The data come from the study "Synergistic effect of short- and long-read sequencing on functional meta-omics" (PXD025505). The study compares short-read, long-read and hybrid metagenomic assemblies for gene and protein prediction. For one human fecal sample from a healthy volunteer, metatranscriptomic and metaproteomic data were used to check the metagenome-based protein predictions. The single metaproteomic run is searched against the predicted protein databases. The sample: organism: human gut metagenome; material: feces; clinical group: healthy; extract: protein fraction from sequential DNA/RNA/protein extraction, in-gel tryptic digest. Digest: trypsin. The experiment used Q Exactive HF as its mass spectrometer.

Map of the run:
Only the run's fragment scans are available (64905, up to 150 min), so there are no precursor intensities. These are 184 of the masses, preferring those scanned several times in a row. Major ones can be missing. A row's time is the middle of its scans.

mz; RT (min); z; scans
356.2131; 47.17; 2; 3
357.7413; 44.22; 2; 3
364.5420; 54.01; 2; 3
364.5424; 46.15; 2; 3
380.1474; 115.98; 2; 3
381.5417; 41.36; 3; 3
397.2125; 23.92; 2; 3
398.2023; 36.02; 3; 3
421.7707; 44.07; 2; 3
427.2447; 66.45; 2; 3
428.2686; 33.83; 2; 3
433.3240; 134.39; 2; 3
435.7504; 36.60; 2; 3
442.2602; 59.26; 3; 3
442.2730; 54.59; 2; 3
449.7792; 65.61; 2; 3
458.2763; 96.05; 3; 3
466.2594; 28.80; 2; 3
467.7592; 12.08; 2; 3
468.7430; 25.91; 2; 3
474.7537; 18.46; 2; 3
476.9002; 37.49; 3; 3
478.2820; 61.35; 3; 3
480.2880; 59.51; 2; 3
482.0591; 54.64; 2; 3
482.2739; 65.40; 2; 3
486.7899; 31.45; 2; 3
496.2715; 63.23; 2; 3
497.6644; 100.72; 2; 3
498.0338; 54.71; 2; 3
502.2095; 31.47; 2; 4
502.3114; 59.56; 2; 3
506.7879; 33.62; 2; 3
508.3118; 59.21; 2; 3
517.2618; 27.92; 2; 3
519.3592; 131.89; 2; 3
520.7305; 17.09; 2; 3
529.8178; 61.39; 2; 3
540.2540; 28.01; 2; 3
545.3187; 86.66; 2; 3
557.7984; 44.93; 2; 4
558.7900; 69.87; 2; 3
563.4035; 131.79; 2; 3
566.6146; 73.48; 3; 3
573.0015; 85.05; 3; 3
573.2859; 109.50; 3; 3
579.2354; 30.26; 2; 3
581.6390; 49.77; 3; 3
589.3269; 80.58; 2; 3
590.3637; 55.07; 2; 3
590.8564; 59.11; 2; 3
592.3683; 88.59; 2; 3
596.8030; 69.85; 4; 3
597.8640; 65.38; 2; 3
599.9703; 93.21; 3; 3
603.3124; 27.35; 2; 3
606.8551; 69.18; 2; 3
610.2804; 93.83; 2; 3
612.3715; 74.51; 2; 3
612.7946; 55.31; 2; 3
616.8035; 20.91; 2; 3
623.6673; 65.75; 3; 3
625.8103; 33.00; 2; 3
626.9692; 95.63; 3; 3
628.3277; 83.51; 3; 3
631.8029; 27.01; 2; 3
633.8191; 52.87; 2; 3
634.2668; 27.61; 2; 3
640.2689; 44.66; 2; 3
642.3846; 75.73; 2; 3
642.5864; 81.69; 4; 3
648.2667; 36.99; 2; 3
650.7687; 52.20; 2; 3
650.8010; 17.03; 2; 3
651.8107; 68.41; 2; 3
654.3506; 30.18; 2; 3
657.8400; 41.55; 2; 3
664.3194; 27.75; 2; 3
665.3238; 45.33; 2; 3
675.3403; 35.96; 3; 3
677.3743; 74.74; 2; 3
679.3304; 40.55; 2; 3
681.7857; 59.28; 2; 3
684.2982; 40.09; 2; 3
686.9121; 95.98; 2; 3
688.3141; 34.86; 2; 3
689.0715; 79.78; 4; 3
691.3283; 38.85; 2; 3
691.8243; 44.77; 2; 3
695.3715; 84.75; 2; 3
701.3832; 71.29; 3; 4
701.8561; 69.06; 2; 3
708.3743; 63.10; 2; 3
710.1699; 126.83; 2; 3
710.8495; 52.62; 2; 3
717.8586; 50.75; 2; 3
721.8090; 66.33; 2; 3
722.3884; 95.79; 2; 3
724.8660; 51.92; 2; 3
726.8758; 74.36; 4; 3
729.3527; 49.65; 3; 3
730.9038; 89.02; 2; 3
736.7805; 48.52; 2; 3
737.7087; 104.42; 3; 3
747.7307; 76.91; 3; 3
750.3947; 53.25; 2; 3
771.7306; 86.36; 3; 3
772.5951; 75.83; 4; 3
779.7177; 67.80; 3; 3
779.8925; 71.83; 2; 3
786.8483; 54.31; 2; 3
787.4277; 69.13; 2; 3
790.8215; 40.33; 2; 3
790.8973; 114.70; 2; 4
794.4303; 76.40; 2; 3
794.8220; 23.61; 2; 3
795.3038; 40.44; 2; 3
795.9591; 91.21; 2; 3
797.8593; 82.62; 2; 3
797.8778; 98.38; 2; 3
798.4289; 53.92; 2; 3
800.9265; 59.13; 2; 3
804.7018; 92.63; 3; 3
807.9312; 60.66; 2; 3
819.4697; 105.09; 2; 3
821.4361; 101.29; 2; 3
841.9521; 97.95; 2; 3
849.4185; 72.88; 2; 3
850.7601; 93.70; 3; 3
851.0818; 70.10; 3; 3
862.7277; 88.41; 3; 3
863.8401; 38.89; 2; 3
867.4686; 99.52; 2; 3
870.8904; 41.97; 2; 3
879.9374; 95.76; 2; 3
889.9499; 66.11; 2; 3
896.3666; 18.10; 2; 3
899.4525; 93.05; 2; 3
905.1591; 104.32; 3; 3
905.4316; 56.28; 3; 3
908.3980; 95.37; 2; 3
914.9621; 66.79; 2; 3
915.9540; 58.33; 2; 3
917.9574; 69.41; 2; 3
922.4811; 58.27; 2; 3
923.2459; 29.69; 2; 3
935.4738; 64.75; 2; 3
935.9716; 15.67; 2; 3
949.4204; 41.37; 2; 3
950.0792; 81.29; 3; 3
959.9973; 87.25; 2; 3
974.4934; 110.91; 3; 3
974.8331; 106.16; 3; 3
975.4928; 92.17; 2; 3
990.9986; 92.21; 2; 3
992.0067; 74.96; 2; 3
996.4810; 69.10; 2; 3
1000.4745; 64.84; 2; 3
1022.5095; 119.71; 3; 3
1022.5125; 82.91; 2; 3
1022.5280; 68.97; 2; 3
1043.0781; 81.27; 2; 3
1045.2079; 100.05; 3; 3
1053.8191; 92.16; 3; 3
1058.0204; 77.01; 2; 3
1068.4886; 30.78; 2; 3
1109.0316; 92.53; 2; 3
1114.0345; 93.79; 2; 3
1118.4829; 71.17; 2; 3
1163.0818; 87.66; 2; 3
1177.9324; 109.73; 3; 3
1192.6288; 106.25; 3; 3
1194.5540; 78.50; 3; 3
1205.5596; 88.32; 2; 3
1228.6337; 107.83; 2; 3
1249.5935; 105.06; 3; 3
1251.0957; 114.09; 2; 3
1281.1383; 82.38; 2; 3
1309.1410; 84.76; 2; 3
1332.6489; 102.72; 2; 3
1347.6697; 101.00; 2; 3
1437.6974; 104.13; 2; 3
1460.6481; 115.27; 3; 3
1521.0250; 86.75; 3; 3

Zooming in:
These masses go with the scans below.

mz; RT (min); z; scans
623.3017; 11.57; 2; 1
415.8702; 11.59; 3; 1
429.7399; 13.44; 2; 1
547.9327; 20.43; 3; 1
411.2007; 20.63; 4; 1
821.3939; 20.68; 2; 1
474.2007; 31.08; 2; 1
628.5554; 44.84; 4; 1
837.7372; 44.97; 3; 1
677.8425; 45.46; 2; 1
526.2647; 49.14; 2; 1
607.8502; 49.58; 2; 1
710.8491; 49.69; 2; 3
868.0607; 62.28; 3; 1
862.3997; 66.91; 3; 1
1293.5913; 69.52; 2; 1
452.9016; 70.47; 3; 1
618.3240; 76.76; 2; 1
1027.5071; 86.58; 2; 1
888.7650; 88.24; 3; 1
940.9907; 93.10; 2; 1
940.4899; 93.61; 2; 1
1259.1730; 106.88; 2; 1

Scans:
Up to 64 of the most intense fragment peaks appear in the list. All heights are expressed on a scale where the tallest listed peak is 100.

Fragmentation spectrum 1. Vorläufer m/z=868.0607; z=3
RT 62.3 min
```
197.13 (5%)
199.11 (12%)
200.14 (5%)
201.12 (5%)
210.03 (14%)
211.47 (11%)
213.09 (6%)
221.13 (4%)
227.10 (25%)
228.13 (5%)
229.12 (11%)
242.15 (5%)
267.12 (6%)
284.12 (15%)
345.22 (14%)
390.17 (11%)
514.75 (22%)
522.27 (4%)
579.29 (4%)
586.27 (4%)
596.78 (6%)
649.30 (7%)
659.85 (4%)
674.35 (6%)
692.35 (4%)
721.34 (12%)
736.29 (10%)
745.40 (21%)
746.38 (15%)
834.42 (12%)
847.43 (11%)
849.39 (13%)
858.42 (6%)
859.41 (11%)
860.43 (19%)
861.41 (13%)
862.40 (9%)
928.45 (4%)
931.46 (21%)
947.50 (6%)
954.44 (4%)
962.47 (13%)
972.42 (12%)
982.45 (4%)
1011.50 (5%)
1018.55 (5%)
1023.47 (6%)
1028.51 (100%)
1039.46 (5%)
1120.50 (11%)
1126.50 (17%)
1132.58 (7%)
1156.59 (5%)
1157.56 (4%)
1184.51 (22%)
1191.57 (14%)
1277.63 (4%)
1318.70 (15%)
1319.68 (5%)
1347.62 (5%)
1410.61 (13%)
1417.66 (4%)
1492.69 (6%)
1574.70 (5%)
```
Candidates:
  KYM(ox)FPMGTPDPEYPADASQNGIR picked at isotope +1 (confidence 85%)
  KYMFPM(ox)GTPDPEYPADASQNGIR picked at isotope +1 (confidence 5%)
The fragments leave the site open.
Assignments under the best match: int(TP) at 199.11; int(PD) at 213.09; int(PE) at 227.10; int(PAD) at 284.12; y3 at 345.22; int(PEY) at 390.17; y10^2 at 514.75; b4-64 at 522.27; b4 at 586.27; y6 at 674.35; y7 at 745.40; y8 at 860.43; y9 at 931.46; b8-18 at 954.44; b8 at 972.42; y10-17 at 1011.50; y10 at 1028.51; b10-64 at 1120.50; b10 at 1184.51; y11 at 1191.57; b12 at 1410.61; y13 at 1417.66

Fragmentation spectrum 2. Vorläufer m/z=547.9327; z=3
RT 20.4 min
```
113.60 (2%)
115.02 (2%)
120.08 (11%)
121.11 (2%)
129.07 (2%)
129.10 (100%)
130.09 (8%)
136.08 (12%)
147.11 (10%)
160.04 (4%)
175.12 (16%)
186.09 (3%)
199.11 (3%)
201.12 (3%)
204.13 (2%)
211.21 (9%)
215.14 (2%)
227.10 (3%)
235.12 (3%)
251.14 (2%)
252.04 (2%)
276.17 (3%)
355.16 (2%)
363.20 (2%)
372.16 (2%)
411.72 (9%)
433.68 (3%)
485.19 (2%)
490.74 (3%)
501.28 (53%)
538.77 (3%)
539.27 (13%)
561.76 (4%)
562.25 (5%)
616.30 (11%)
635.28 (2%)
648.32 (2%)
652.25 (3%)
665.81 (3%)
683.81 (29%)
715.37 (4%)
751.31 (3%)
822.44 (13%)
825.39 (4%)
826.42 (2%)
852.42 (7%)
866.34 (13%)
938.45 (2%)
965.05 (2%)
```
Candidates:
  FKPEQC(cam)HVDPATGR (confidence 99%)
Assignments: immonium F at 120.08; y1 at 175.12; y5^2 at 251.14; b2 at 276.17; y5 at 501.28; y10-18^2 at 561.76; b9-18^2 at 562.25; y6 at 616.30; y11^2 at 635.28; int(PEQC(cam)H) at 652.25; y12^2 at 683.81; y7 at 715.37; y8 at 852.42

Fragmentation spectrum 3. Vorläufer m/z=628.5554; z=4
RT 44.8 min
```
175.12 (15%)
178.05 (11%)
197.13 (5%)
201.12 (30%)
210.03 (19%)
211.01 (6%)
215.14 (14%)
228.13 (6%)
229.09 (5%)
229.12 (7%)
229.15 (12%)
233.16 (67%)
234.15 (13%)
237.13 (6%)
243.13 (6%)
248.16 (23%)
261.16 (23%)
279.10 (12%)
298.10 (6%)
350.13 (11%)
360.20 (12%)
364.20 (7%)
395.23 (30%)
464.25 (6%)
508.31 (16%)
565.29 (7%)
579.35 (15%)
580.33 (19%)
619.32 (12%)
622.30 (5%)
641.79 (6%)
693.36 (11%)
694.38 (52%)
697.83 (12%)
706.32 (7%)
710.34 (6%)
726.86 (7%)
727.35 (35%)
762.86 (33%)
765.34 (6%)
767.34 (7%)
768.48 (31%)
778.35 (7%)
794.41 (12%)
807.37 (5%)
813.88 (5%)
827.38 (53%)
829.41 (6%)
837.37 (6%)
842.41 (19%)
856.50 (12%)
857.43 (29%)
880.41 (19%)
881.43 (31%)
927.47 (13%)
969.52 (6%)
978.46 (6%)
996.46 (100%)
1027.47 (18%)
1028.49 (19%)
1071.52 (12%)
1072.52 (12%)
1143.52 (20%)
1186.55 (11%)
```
Candidates:
  LESDHKHPHGLSDAEYDAIFTK picked at isotope +1 (confidence 90%)
Assignments: a2 at 215.14; b2 at 243.13; y2 at 248.16; int(YDA) at 350.13; y3 at 395.23; y4 at 508.31; y5 at 579.35; y6 at 694.38; b6 at 710.34; b13^2 at 727.35; b14^2 at 762.86; b15^2 at 827.38

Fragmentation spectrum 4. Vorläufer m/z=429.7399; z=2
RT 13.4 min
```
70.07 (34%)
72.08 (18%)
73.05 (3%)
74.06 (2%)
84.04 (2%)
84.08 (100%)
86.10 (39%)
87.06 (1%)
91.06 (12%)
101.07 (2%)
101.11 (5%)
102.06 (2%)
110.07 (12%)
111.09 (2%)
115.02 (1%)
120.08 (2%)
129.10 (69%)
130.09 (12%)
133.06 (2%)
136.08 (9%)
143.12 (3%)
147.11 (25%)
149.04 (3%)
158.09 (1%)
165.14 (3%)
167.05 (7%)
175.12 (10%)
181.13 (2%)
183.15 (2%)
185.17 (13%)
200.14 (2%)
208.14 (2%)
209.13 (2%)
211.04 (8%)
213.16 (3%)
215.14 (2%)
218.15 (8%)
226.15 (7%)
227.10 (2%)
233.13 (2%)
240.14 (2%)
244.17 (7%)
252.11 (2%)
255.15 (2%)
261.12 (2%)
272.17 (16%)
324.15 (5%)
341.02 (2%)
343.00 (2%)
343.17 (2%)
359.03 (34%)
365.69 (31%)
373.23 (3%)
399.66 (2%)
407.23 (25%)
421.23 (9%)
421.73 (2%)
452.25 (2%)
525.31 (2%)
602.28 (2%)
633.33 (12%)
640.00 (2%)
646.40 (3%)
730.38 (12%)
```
Candidates: unidentified

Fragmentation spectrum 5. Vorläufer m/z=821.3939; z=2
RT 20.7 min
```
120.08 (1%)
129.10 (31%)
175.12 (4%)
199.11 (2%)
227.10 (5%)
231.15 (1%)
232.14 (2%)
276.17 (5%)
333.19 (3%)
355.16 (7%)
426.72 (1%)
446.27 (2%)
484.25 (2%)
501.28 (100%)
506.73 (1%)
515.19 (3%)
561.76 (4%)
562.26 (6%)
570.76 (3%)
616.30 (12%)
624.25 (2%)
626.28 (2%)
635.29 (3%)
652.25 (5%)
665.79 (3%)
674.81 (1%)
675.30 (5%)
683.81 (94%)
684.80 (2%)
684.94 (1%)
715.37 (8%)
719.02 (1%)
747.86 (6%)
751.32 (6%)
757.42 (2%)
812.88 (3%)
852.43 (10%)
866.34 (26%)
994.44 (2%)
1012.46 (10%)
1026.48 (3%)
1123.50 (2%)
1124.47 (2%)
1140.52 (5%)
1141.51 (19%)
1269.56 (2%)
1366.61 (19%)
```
Same neutral mass as scan 2, at another charge and at about the same time. The peaks in common include scan 2's b2, y1, y5, y6, y7, y8, y11^2 and y12^2.
Candidates:
  FKPEQC(cam)HVDPATGR (confidence 99%)
Assignments: immonium F at 120.08; y1 at 175.12; int(PE-28) at 199.11; int(PE) at 227.10; y2 at 232.14; b2 at 276.17; y3 at 333.19; int(PEQ) at 355.16; y8^2 at 426.72; b4-18 at 484.25; y5 at 501.28; y9^2 at 506.73; int(PEQC(cam)) at 515.19; y10-18^2 at 561.76; b9-18^2 at 562.26; y10^2 at 570.76; y6 at 616.30; y11-18^2 at 626.28; y11^2 at 635.29; int(PEQC(cam)H) at 652.25; y12-18^2 at 674.81; y12-17^2 at 675.30; y12^2 at 683.81; y7 at 715.37; y13^2 at 747.86; int(PEQC(cam)HV) at 751.32; precursor-17^2 at 812.88; y8 at 852.43; y9-18 at 994.44; y9 at 1012.46; b8 at 1026.48; b9-18 at 1123.50; b9-17 at 1124.47; y10 at 1140.52; b9 at 1141.51; y11 at 1269.56; y12 at 1366.61

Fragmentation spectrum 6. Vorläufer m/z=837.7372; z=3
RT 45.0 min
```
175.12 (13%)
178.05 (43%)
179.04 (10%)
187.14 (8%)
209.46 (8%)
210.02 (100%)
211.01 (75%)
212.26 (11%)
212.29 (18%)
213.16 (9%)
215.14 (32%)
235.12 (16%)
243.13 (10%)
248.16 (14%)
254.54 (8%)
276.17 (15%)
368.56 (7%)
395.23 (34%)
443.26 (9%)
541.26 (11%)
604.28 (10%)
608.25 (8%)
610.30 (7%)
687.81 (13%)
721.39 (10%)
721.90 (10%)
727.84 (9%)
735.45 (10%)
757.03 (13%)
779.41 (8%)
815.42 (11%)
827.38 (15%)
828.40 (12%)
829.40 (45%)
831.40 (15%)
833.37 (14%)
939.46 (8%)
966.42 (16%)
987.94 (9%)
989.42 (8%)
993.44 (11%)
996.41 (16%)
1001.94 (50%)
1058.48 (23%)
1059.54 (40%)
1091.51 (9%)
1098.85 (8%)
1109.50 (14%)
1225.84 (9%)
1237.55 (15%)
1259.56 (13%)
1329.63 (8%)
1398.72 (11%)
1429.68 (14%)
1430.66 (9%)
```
Candidates:
  LESDHKHPHGLSDAEYDAIFTK picked at isotope +1 (confidence 90%)
Assignments: a2 at 215.14; b2 at 243.13; y2 at 248.16; y3 at 395.23; b9^2 at 541.26; b15^2 at 827.38; b7-18 at 829.40; precursor-18^3 at 831.40; b17^2 at 966.42; b18-17^2 at 993.44; b18^2 at 1001.94; b19^2 at 1058.48; y11 at 1259.56; y13 at 1429.68

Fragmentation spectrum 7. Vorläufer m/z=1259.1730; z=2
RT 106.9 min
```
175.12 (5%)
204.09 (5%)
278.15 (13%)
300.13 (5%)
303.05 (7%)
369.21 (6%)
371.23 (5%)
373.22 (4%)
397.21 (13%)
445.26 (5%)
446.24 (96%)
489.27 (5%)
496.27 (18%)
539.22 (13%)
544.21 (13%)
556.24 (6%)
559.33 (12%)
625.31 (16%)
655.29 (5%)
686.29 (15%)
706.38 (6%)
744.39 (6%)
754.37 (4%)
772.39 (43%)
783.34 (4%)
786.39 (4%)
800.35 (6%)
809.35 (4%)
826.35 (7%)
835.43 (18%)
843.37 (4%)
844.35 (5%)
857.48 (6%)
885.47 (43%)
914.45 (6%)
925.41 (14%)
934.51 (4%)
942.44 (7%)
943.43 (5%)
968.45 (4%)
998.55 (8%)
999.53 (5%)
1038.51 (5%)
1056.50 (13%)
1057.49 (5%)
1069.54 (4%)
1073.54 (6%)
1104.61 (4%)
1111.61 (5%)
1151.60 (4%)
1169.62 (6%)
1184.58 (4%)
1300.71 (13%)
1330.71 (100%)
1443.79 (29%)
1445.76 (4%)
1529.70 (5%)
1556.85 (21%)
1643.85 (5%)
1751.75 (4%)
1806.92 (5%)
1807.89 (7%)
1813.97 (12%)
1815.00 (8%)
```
Candidates:
  AAQGNNFGTVLIPEGLVEFIPAMK picked at isotope +1 (confidence 90%)
Assignments: y2 at 278.15; int(PAM) at 300.13; int(GTVL) at 371.23; int(IPEG) at 397.21; y4 at 446.24; int(LVEF) at 489.27; int(PEGLV) at 496.27; b6-17 at 539.22; b6 at 556.24; y5 at 559.33; int(PEGLVE) at 625.31; b7-17 at 686.29; y6 at 706.38; y7 at 835.43; b9-18 at 843.37; b9-17 at 844.35; y8 at 934.51; b10-18 at 942.44; b10-17 at 943.43; b11-17 at 1056.50; b11 at 1073.54; y10 at 1104.61; y12 at 1330.71; y13 at 1443.79; y14 at 1556.85

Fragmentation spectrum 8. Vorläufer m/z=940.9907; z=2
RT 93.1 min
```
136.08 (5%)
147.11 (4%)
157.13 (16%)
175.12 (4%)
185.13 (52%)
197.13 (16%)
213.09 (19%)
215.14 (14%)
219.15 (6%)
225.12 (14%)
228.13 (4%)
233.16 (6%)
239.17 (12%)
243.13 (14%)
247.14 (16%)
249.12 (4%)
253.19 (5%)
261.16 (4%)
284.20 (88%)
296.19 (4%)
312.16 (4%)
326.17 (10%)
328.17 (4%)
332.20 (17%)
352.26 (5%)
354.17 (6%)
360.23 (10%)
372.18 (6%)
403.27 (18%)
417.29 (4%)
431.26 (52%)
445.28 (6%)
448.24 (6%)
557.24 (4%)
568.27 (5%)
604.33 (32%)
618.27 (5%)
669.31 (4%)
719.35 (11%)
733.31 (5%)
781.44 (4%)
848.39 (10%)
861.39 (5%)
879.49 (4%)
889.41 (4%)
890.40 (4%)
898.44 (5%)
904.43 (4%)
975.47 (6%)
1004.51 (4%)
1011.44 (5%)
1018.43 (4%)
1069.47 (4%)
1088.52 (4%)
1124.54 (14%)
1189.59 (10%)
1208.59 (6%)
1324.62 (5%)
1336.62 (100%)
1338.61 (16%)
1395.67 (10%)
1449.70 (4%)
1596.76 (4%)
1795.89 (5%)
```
Candidates:
  ALVFIPDLYEDGVEATK picked at isotope +1 (confidence 99%)
Assignments: immonium Y at 136.08; y1 at 147.11; a2 at 157.13; b2 at 185.13; int(PD) at 213.09; int(VF-28) at 219.15; int(FI-28) at 233.16; int(VF) at 247.14; int(FI) at 261.16; b3 at 284.20; int(IPD) at 326.17; int(LVF) at 360.23; b4 at 431.26; y4 at 448.24; y6 at 604.33; y7 at 719.35; int(PDLYED) at 733.31; y8 at 848.39; y10 at 1124.54; y12 at 1336.62; y13 at 1449.70; y14 at 1596.76

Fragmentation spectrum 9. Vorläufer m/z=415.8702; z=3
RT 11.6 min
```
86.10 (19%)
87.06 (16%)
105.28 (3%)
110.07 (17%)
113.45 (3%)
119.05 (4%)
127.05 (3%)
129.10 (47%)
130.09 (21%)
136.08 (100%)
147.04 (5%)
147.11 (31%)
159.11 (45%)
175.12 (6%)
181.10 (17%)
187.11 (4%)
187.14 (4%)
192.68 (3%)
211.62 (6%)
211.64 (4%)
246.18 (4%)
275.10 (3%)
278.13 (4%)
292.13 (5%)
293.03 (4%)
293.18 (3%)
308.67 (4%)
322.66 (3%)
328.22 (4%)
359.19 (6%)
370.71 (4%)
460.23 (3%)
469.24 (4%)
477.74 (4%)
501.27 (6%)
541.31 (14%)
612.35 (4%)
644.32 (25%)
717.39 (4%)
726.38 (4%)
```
Candidates:
  YQGGNNAGHTVK (confidence 99%)
Assignments: immonium N at 87.06; immonium H at 110.07; y1-18 at 129.10; y1-17 at 130.09; immonium Y at 136.08; y1 at 147.11; y2 at 246.18; b2-17 at 275.10; b2 at 292.13; y10^2 at 477.74; y5 at 541.31; y6 at 612.35; y7 at 726.38

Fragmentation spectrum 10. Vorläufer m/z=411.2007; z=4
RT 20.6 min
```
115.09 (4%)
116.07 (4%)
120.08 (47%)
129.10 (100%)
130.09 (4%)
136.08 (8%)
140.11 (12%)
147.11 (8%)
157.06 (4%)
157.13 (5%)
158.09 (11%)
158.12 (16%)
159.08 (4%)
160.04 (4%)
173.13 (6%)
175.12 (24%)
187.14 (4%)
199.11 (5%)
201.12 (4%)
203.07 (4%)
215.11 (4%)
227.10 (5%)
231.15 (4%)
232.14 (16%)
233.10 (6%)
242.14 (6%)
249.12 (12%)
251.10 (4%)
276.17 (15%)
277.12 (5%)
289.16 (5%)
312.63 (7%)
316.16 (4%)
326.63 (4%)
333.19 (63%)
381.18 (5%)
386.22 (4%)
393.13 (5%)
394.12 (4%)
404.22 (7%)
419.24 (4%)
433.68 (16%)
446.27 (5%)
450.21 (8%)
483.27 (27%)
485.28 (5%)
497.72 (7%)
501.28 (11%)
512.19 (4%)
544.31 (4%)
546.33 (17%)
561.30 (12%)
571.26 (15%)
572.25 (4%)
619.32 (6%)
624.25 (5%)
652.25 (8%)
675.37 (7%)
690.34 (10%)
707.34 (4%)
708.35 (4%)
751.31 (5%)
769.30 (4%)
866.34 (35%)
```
Same neutral mass as scan 5, in a different charge state and at about the same time. Shared peaks include that scan's b2, y1, y2, y3 and y5.
Candidates:
  FKPEQC(cam)HVDPATGR (confidence 90%)
Assignments: immonium F at 120.08; y1-17 at 158.09; y1 at 175.12; y2-17 at 215.11; y2 at 232.14; y5-18^2 at 242.14; b2 at 276.17; y3-17 at 316.16; y3 at 333.19; b9^3 at 381.18; y4-18 at 386.22; y4 at 404.22; y5-18 at 483.27; y9-18^2 at 497.72; y5 at 501.28; int(C(cam)HVD) at 512.19; b9^2 at 571.26; int(PEQC(cam)H) at 652.25

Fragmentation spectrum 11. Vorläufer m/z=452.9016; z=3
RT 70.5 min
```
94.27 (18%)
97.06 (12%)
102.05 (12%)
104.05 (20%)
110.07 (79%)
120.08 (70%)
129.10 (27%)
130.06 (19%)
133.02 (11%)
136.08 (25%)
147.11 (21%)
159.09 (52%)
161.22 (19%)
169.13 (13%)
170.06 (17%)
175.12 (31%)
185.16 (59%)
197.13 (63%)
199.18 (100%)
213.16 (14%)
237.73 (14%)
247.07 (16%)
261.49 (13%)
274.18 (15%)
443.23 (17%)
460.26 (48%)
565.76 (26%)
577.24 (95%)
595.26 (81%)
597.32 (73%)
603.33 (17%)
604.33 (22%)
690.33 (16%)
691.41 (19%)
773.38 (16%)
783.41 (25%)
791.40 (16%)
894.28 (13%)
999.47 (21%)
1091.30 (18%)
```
Candidates:
  LIMDTWHWVR (confidence 99%)
Assignments: immonium M at 104.05; immonium H at 110.07; immonium W at 159.09; y1 at 175.12; a2 at 199.18; int(MD) at 247.07; y2 at 274.18; y3-17 at 443.23; y3 at 460.26; y8^2 at 565.76; y4 at 597.32; y5 at 783.41; y7 at 999.47

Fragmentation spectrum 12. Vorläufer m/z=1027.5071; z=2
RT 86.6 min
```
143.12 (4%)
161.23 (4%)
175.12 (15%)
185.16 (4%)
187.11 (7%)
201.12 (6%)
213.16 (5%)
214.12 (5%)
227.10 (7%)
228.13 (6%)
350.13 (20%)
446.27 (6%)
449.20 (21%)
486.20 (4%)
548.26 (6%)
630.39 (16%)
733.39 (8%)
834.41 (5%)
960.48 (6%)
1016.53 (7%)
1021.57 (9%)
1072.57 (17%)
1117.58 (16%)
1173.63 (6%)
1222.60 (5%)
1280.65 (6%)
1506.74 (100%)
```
Candidates:
  VSFDVPEYTAEADAIGTLR (confidence 99%)
Assignments: y1 at 175.12; b2 at 187.11; int(PE) at 227.10; int(SFD) at 350.13; y4 at 446.27; b4 at 449.20; b5 at 548.26; y6 at 630.39; y10 at 1016.53; y11 at 1117.58; y12 at 1280.65; y14 at 1506.74

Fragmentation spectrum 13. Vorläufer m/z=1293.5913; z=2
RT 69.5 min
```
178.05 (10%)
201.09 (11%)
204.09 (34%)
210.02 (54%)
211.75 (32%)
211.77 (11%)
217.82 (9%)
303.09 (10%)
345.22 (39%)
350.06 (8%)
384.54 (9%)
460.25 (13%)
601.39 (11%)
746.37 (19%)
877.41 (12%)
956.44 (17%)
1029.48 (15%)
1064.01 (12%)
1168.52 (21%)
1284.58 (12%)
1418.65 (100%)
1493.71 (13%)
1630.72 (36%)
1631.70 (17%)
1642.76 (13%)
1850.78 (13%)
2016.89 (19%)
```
Candidates:
  KYMFPMGTPDPEYPADASQN(deam)GIR (confidence 90%)
Assignments: y3 at 345.22; y4 at 460.25; y7 at 746.37; b8 at 956.44; y10 at 1029.48; b10 at 1168.52; precursor-18^2 at 1284.58; y13 at 1418.65; y15 at 1630.72; y19 at 2016.89

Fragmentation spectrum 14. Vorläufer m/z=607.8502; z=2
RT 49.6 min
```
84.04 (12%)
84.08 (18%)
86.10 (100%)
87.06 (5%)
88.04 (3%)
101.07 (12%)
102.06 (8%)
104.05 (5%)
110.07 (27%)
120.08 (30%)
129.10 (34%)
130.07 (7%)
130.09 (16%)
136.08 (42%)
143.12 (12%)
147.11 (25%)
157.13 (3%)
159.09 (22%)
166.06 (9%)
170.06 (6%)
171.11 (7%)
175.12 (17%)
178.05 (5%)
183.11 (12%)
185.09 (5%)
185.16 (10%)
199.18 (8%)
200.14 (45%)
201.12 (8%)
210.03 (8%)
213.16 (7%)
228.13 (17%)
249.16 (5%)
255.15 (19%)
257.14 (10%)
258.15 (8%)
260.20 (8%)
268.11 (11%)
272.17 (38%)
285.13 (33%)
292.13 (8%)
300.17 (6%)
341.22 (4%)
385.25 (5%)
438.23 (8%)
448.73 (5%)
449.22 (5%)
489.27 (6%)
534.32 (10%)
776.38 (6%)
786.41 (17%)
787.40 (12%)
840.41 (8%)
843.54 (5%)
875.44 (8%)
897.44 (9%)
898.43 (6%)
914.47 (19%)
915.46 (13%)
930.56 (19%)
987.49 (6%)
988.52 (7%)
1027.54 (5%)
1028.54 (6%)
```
Candidates:
  FHSSVNLGILK (confidence 99%)
Assignments: immonium K-17 at 84.08; immonium L/I at 86.10; immonium N at 87.06; immonium H at 110.07; immonium F at 120.08; y1-18 at 129.10; y1-17 at 130.09; y1 at 147.11; a2 at 257.14; y2 at 260.20; b2 at 285.13; y10^2 at 534.32; y8 at 843.54; y9 at 930.56

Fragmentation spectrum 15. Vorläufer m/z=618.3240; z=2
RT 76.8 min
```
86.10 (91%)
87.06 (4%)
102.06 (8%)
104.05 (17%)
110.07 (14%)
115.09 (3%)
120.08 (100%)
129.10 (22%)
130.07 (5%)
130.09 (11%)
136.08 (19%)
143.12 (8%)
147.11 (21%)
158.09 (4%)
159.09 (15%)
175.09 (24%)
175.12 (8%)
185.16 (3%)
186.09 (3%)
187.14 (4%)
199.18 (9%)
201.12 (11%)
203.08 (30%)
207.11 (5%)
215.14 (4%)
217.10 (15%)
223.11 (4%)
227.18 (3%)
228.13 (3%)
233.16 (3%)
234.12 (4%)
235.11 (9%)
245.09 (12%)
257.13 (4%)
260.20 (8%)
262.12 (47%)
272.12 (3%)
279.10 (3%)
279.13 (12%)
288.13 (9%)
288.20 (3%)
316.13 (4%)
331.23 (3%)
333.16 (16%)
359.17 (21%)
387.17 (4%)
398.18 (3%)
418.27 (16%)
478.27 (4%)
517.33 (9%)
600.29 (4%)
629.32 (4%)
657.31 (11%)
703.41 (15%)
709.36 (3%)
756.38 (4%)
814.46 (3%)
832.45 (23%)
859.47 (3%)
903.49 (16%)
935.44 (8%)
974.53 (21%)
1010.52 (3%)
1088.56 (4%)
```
Candidates:
  FNAAEWVSAIK (confidence 99%)
Assignments: immonium L/I at 86.10; immonium N at 87.06; immonium E at 102.06; immonium F at 120.08; y1-18 at 129.10; y1-17 at 130.09; y1 at 147.11; int(NA-28) at 158.09; immonium W at 159.09; int(NA) at 186.09; a2 at 234.12; b2-17 at 245.09; int(NAA) at 257.13; y2 at 260.20; b2 at 262.12; int(AAE) at 272.12; b3-17 at 316.13; y3 at 331.23; b3 at 333.16; b4-17 at 387.17; y4 at 418.27; y5 at 517.33; y6 at 703.41; y7 at 832.45; y8 at 903.49; y9 at 974.53

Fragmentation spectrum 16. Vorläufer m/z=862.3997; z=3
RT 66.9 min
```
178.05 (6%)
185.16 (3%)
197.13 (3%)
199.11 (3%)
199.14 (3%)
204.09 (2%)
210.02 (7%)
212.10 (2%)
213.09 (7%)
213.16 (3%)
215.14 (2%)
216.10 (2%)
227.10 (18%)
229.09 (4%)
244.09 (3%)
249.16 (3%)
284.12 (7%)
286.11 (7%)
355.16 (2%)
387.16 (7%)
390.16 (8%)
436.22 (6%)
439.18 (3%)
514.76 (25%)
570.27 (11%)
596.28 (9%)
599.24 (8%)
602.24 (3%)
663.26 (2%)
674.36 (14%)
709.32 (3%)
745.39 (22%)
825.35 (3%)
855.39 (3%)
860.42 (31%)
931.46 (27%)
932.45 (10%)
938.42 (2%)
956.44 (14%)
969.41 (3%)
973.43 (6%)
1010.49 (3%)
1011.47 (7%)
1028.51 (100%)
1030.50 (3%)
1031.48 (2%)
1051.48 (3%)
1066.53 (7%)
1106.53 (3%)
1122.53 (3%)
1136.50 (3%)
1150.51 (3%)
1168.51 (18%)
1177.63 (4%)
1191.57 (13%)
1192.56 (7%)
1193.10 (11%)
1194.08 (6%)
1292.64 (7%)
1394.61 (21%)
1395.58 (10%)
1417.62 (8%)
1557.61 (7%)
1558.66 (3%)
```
Against scan 13, this peptide measures about 0.99 Da lighter. Shared peaks include that scan's b8 and b10. Shifted by that mass: scan 13's y7 to 745.39, y10 to 1028.51.
Candidates:
  KYMFPMGTPDPEYPADASQNGIR (confidence 90%)
Assignments: int(TP) at 199.11; int(PD) at 213.09; int(SQ) at 216.10; int(PE) at 227.10; int(PADA) at 355.16; int(SQNG) at 387.16; int(PDPE) at 439.18; y10^2 at 514.76; b4 at 570.27; y11^2 at 596.28; int(PDPEY) at 602.24; y6 at 674.36; y7 at 745.39; b7 at 855.39; y8 at 860.42; y9 at 931.46; b8-18 at 938.42; b8 at 956.44; y10-18 at 1010.49; y10-17 at 1011.47; y10 at 1028.51; b10-18 at 1150.51; b10 at 1168.51; y11 at 1191.57; b12 at 1394.61

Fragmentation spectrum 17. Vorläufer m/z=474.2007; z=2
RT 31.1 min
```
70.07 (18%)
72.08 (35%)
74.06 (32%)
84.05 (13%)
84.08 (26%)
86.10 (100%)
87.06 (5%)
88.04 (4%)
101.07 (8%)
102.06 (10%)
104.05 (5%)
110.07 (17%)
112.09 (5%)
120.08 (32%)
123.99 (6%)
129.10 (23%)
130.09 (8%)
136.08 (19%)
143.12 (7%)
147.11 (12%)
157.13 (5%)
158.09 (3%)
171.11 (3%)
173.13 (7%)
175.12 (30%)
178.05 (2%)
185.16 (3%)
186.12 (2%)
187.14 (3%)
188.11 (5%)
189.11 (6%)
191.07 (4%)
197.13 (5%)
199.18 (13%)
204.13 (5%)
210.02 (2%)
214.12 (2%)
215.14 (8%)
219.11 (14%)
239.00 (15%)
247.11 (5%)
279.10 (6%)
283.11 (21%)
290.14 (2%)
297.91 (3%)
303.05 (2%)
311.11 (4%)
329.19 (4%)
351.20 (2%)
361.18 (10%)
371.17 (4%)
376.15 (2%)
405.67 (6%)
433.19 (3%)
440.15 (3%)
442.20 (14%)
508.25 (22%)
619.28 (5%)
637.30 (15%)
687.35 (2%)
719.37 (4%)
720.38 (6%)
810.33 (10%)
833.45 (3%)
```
Candidates:
  M(ox)YEFADR (confidence 99%)
Assignments: immonium E-18 at 84.05; immonium D at 88.04; immonium E at 102.06; immonium M at 104.05; immonium R-17 at 112.09; immonium F at 120.08; immonium Y at 136.08; y1-17 at 158.09; y1 at 175.12; b2-64 at 247.11; a2 at 283.11; y2 at 290.14; b2 at 311.11; y3 at 361.18; b3 at 440.15; precursor-64^2 at 442.20; y4 at 508.25; y5-18 at 619.28; y5 at 637.30

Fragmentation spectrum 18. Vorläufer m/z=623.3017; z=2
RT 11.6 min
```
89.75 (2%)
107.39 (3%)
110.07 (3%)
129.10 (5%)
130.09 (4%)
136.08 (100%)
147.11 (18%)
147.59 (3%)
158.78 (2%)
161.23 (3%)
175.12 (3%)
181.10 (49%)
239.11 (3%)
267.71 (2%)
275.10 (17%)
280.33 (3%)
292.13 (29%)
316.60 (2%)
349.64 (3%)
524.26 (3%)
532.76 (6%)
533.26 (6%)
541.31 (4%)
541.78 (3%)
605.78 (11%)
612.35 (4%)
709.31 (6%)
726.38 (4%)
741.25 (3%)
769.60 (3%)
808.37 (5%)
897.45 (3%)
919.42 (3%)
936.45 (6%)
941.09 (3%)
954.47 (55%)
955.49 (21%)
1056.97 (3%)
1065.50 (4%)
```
Same neutral mass as scan 9, in a different charge state and at about the same time. Shared peaks include that scan's b2, y1, y5, y6 and y7.
Candidates:
  YQGGNNAGHTVK (confidence 99%)
Assignments: immonium H at 110.07; y1-18 at 129.10; y1-17 at 130.09; immonium Y at 136.08; y1 at 147.11; b2-17 at 275.10; b2 at 292.13; y11-18^2 at 532.76; y11-17^2 at 533.26; y5 at 541.31; y11^2 at 541.78; y6 at 612.35; y7 at 726.38; y9 at 897.45; y10-18 at 936.45; y10 at 954.47; y11-17 at 1065.50

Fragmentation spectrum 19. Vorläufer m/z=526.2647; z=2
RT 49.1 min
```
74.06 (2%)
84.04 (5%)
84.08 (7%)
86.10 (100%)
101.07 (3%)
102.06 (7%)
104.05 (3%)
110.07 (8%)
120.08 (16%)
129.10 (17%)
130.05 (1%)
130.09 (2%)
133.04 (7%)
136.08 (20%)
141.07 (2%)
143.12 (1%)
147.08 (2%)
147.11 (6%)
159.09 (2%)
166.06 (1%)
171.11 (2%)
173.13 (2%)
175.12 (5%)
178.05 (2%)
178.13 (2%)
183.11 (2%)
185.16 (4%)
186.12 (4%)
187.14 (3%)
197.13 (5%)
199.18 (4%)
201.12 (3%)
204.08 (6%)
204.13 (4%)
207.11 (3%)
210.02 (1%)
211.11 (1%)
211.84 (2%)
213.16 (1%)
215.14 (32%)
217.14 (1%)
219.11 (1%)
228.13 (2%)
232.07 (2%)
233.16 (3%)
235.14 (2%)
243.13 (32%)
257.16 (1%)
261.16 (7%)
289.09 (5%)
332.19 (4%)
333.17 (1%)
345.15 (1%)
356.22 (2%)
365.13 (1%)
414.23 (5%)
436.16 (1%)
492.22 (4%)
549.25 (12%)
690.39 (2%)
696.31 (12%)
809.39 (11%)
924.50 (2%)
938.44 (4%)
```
Candidates:
  IELFGC(cam)AGKG (confidence 99%)
Assignments: immonium E-18 at 84.04; immonium K-17 at 84.08; immonium L/I at 86.10; immonium E at 102.06; immonium F at 120.08; immonium C(cam) at 133.04; y2-18 at 186.12; int(C(cam)A-28) at 204.08; y2 at 204.13; a2 at 215.14; int(C(cam)A) at 232.07; b2 at 243.13; int(AGK) at 257.16; y3 at 261.16; int(GC(cam)A) at 289.09; y4 at 332.19; b3 at 356.22; int(FGC(cam)) at 365.13; int(FGC(cam)A) at 436.16; y5 at 492.22; y6 at 549.25; y7 at 696.31; y8 at 809.39; y9 at 938.44

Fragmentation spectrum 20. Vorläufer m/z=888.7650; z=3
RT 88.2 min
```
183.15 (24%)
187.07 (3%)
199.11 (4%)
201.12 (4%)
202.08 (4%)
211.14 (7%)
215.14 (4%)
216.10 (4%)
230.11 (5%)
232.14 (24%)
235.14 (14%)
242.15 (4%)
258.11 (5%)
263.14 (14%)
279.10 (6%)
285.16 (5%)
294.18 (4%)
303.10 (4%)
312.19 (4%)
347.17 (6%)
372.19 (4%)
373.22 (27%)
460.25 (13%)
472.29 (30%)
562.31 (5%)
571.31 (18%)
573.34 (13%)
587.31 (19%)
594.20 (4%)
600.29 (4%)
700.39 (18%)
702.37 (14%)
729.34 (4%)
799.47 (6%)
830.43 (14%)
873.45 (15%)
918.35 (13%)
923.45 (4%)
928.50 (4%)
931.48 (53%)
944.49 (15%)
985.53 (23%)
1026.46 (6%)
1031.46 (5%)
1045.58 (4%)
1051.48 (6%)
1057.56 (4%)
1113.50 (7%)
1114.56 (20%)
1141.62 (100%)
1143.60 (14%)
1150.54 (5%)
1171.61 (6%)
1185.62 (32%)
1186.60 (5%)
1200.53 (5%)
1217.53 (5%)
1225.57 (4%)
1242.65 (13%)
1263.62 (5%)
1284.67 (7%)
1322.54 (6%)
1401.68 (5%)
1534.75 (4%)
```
Candidates:
  LQC(cam)NSEGELVSYVAEGEVLDVPTR (confidence 99%)
Assignments: b2 at 242.15; int(AEG) at 258.11; y5-18^2 at 285.16; y3 at 373.22; y4 at 472.29; y5 at 587.31; y6 at 700.39; y7 at 799.47; b8 at 918.35; y8 at 928.50; y9 at 985.53; b9 at 1031.46; b10-17 at 1113.50; y10 at 1114.56; y11 at 1185.62; b11-17 at 1200.53; b11 at 1217.53; y12 at 1284.67; y14 at 1534.75
Looks chimeric with: AVNSLDEEGEYDVTPITQEIIDGR, charge 3, m/z 888.43; its peaks: y2 at 232.14; y3 at 347.17; b4 at 372.19; y4 at 460.25; y5 at 573.34; b6 at 600.29; y6 at 702.37; b7 at 729.34; y7 at 830.43; y8 at 931.48; y10 at 1141.62; b12 at 1322.54

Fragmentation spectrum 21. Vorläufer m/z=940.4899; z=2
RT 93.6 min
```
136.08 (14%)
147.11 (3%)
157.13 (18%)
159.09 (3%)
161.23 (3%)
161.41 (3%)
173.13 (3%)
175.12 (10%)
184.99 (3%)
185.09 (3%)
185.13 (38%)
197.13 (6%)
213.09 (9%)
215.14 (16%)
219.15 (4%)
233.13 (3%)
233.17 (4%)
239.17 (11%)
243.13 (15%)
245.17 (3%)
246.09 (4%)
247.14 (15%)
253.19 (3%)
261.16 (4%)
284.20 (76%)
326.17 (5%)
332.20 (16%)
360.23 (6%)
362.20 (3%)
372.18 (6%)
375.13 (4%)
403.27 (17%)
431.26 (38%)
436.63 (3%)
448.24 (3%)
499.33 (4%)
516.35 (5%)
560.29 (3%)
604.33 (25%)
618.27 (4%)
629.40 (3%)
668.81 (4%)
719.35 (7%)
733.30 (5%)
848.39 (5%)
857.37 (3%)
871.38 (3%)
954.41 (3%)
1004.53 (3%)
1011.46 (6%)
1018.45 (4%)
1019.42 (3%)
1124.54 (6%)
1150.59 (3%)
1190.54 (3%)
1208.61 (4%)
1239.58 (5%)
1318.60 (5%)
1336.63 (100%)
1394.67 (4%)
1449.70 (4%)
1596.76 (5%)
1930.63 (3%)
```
Candidates:
  ALVFIPDLYEDGVEATK (confidence 99%)
Assignments: immonium Y at 136.08; y1 at 147.11; a2 at 157.13; b2 at 185.13; int(PD) at 213.09; int(VF-28) at 219.15; int(FI-28) at 233.17; int(VF) at 247.14; int(FI) at 261.16; b3 at 284.20; int(IPD) at 326.17; int(LVF) at 360.23; a4 at 403.27; b4 at 431.26; y4 at 448.24; y6 at 604.33; int(PDLYE) at 618.27; y12^2 at 668.81; y7 at 719.35; int(PDLYED) at 733.30; y8 at 848.39; y9 at 1011.46; y10 at 1124.54; y11 at 1239.58; y12-18 at 1318.60; y12 at 1336.63; y13 at 1449.70; y14 at 1596.76

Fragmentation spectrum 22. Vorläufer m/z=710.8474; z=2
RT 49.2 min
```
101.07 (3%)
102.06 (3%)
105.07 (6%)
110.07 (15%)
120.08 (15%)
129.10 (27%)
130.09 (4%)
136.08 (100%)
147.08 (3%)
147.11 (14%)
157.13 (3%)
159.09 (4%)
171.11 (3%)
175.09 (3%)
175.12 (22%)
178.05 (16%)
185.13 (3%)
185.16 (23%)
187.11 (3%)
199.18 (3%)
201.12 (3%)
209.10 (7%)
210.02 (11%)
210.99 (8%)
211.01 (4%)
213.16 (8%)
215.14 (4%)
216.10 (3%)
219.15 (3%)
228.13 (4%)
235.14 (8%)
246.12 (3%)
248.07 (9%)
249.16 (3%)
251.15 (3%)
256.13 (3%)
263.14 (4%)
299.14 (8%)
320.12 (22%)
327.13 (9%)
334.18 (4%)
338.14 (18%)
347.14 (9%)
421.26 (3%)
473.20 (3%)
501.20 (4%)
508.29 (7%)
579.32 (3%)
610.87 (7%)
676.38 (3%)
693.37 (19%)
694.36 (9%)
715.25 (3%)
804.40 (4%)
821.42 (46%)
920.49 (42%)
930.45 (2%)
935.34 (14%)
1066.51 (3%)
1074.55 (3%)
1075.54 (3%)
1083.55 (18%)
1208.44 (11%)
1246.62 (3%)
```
Candidates:
  SSYYVQNASFVR (confidence 99%)
Assignments: immonium Q at 101.07; immonium F at 120.08; immonium Y at 136.08; a2 at 147.08; y1 at 175.12; int(VQ) at 228.13; int(YV-28) at 235.14; int(YV) at 263.14; int(YY-28) at 299.14; b3-18 at 320.12; int(YY) at 327.13; int(SFV) at 334.18; b3 at 338.14; y3 at 421.26; b4 at 501.20; y4 at 508.29; y5 at 579.32; y6 at 693.37; y7-17 at 804.40; y7 at 821.42; y8 at 920.49; y9 at 1083.55; y10 at 1246.62

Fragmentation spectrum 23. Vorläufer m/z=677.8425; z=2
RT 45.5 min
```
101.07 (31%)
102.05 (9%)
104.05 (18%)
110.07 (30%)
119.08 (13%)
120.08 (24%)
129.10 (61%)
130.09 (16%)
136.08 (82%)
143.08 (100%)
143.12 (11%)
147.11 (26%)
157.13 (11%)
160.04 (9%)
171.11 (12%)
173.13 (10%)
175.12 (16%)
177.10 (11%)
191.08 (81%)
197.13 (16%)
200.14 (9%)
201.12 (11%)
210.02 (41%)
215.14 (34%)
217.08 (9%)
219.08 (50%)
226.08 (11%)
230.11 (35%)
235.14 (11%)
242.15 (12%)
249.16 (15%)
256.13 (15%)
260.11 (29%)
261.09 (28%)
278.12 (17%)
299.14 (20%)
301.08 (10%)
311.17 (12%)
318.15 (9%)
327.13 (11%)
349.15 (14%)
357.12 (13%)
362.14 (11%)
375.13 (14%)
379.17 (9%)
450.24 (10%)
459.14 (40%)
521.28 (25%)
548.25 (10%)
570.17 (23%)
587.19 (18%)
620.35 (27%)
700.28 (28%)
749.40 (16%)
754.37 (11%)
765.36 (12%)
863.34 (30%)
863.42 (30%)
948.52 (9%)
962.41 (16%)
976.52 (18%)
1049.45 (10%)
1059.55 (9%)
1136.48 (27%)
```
Candidates:
  ALQHAVEGGITQM (confidence 99%)
Assignments: immonium Q at 101.07; immonium E at 102.05; immonium M at 104.05; immonium H at 110.07; a2 at 157.13; y2-18 at 260.11; y2-17 at 261.09; y2 at 278.12; y3-17 at 362.14; y3 at 379.17; b4 at 450.24; b5 at 521.28; b6 at 620.35; b7 at 749.40; b9 at 863.42; b10 at 976.52; b11-18 at 1059.55

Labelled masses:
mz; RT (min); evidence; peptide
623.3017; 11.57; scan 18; YQGGNNAGHTVK
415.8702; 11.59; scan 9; YQGGNNAGHTVK
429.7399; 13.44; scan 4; not assigned
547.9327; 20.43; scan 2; FKPEQC(cam)HVDPATGR
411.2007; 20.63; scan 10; FKPEQC(cam)HVDPATGR
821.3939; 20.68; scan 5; FKPEQC(cam)HVDPATGR
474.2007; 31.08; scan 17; M(ox)YEFADR
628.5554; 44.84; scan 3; LESDHKHPHGLSDAEYDAIFTK picked at isotope +1
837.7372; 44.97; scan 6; LESDHKHPHGLSDAEYDAIFTK picked at isotope +1
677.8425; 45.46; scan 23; ALQHAVEGGITQM
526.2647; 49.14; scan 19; IELFGC(cam)AGKG
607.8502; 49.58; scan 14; FHSSVNLGILK
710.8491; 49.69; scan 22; SSYYVQNASFVR
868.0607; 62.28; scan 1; KYM(ox)FPMGTPDPEYPADASQNGIR picked at isotope +1 (site uncertain)
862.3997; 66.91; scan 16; KYMFPMGTPDPEYPADASQNGIR
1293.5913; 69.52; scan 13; KYMFPMGTPDPEYPADASQN(deam)GIR
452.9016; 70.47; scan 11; LIMDTWHWVR
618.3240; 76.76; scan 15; FNAAEWVSAIK
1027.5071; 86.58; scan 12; VSFDVPEYTAEADAIGTLR
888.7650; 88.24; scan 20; LQC(cam)NSEGELVSYVAEGEVLDVPTR
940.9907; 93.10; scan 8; ALVFIPDLYEDGVEATK picked at isotope +1
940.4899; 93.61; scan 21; ALVFIPDLYEDGVEATK
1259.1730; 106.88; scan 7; AAQGNNFGTVLIPEGLVEFIPAMK picked at isotope +1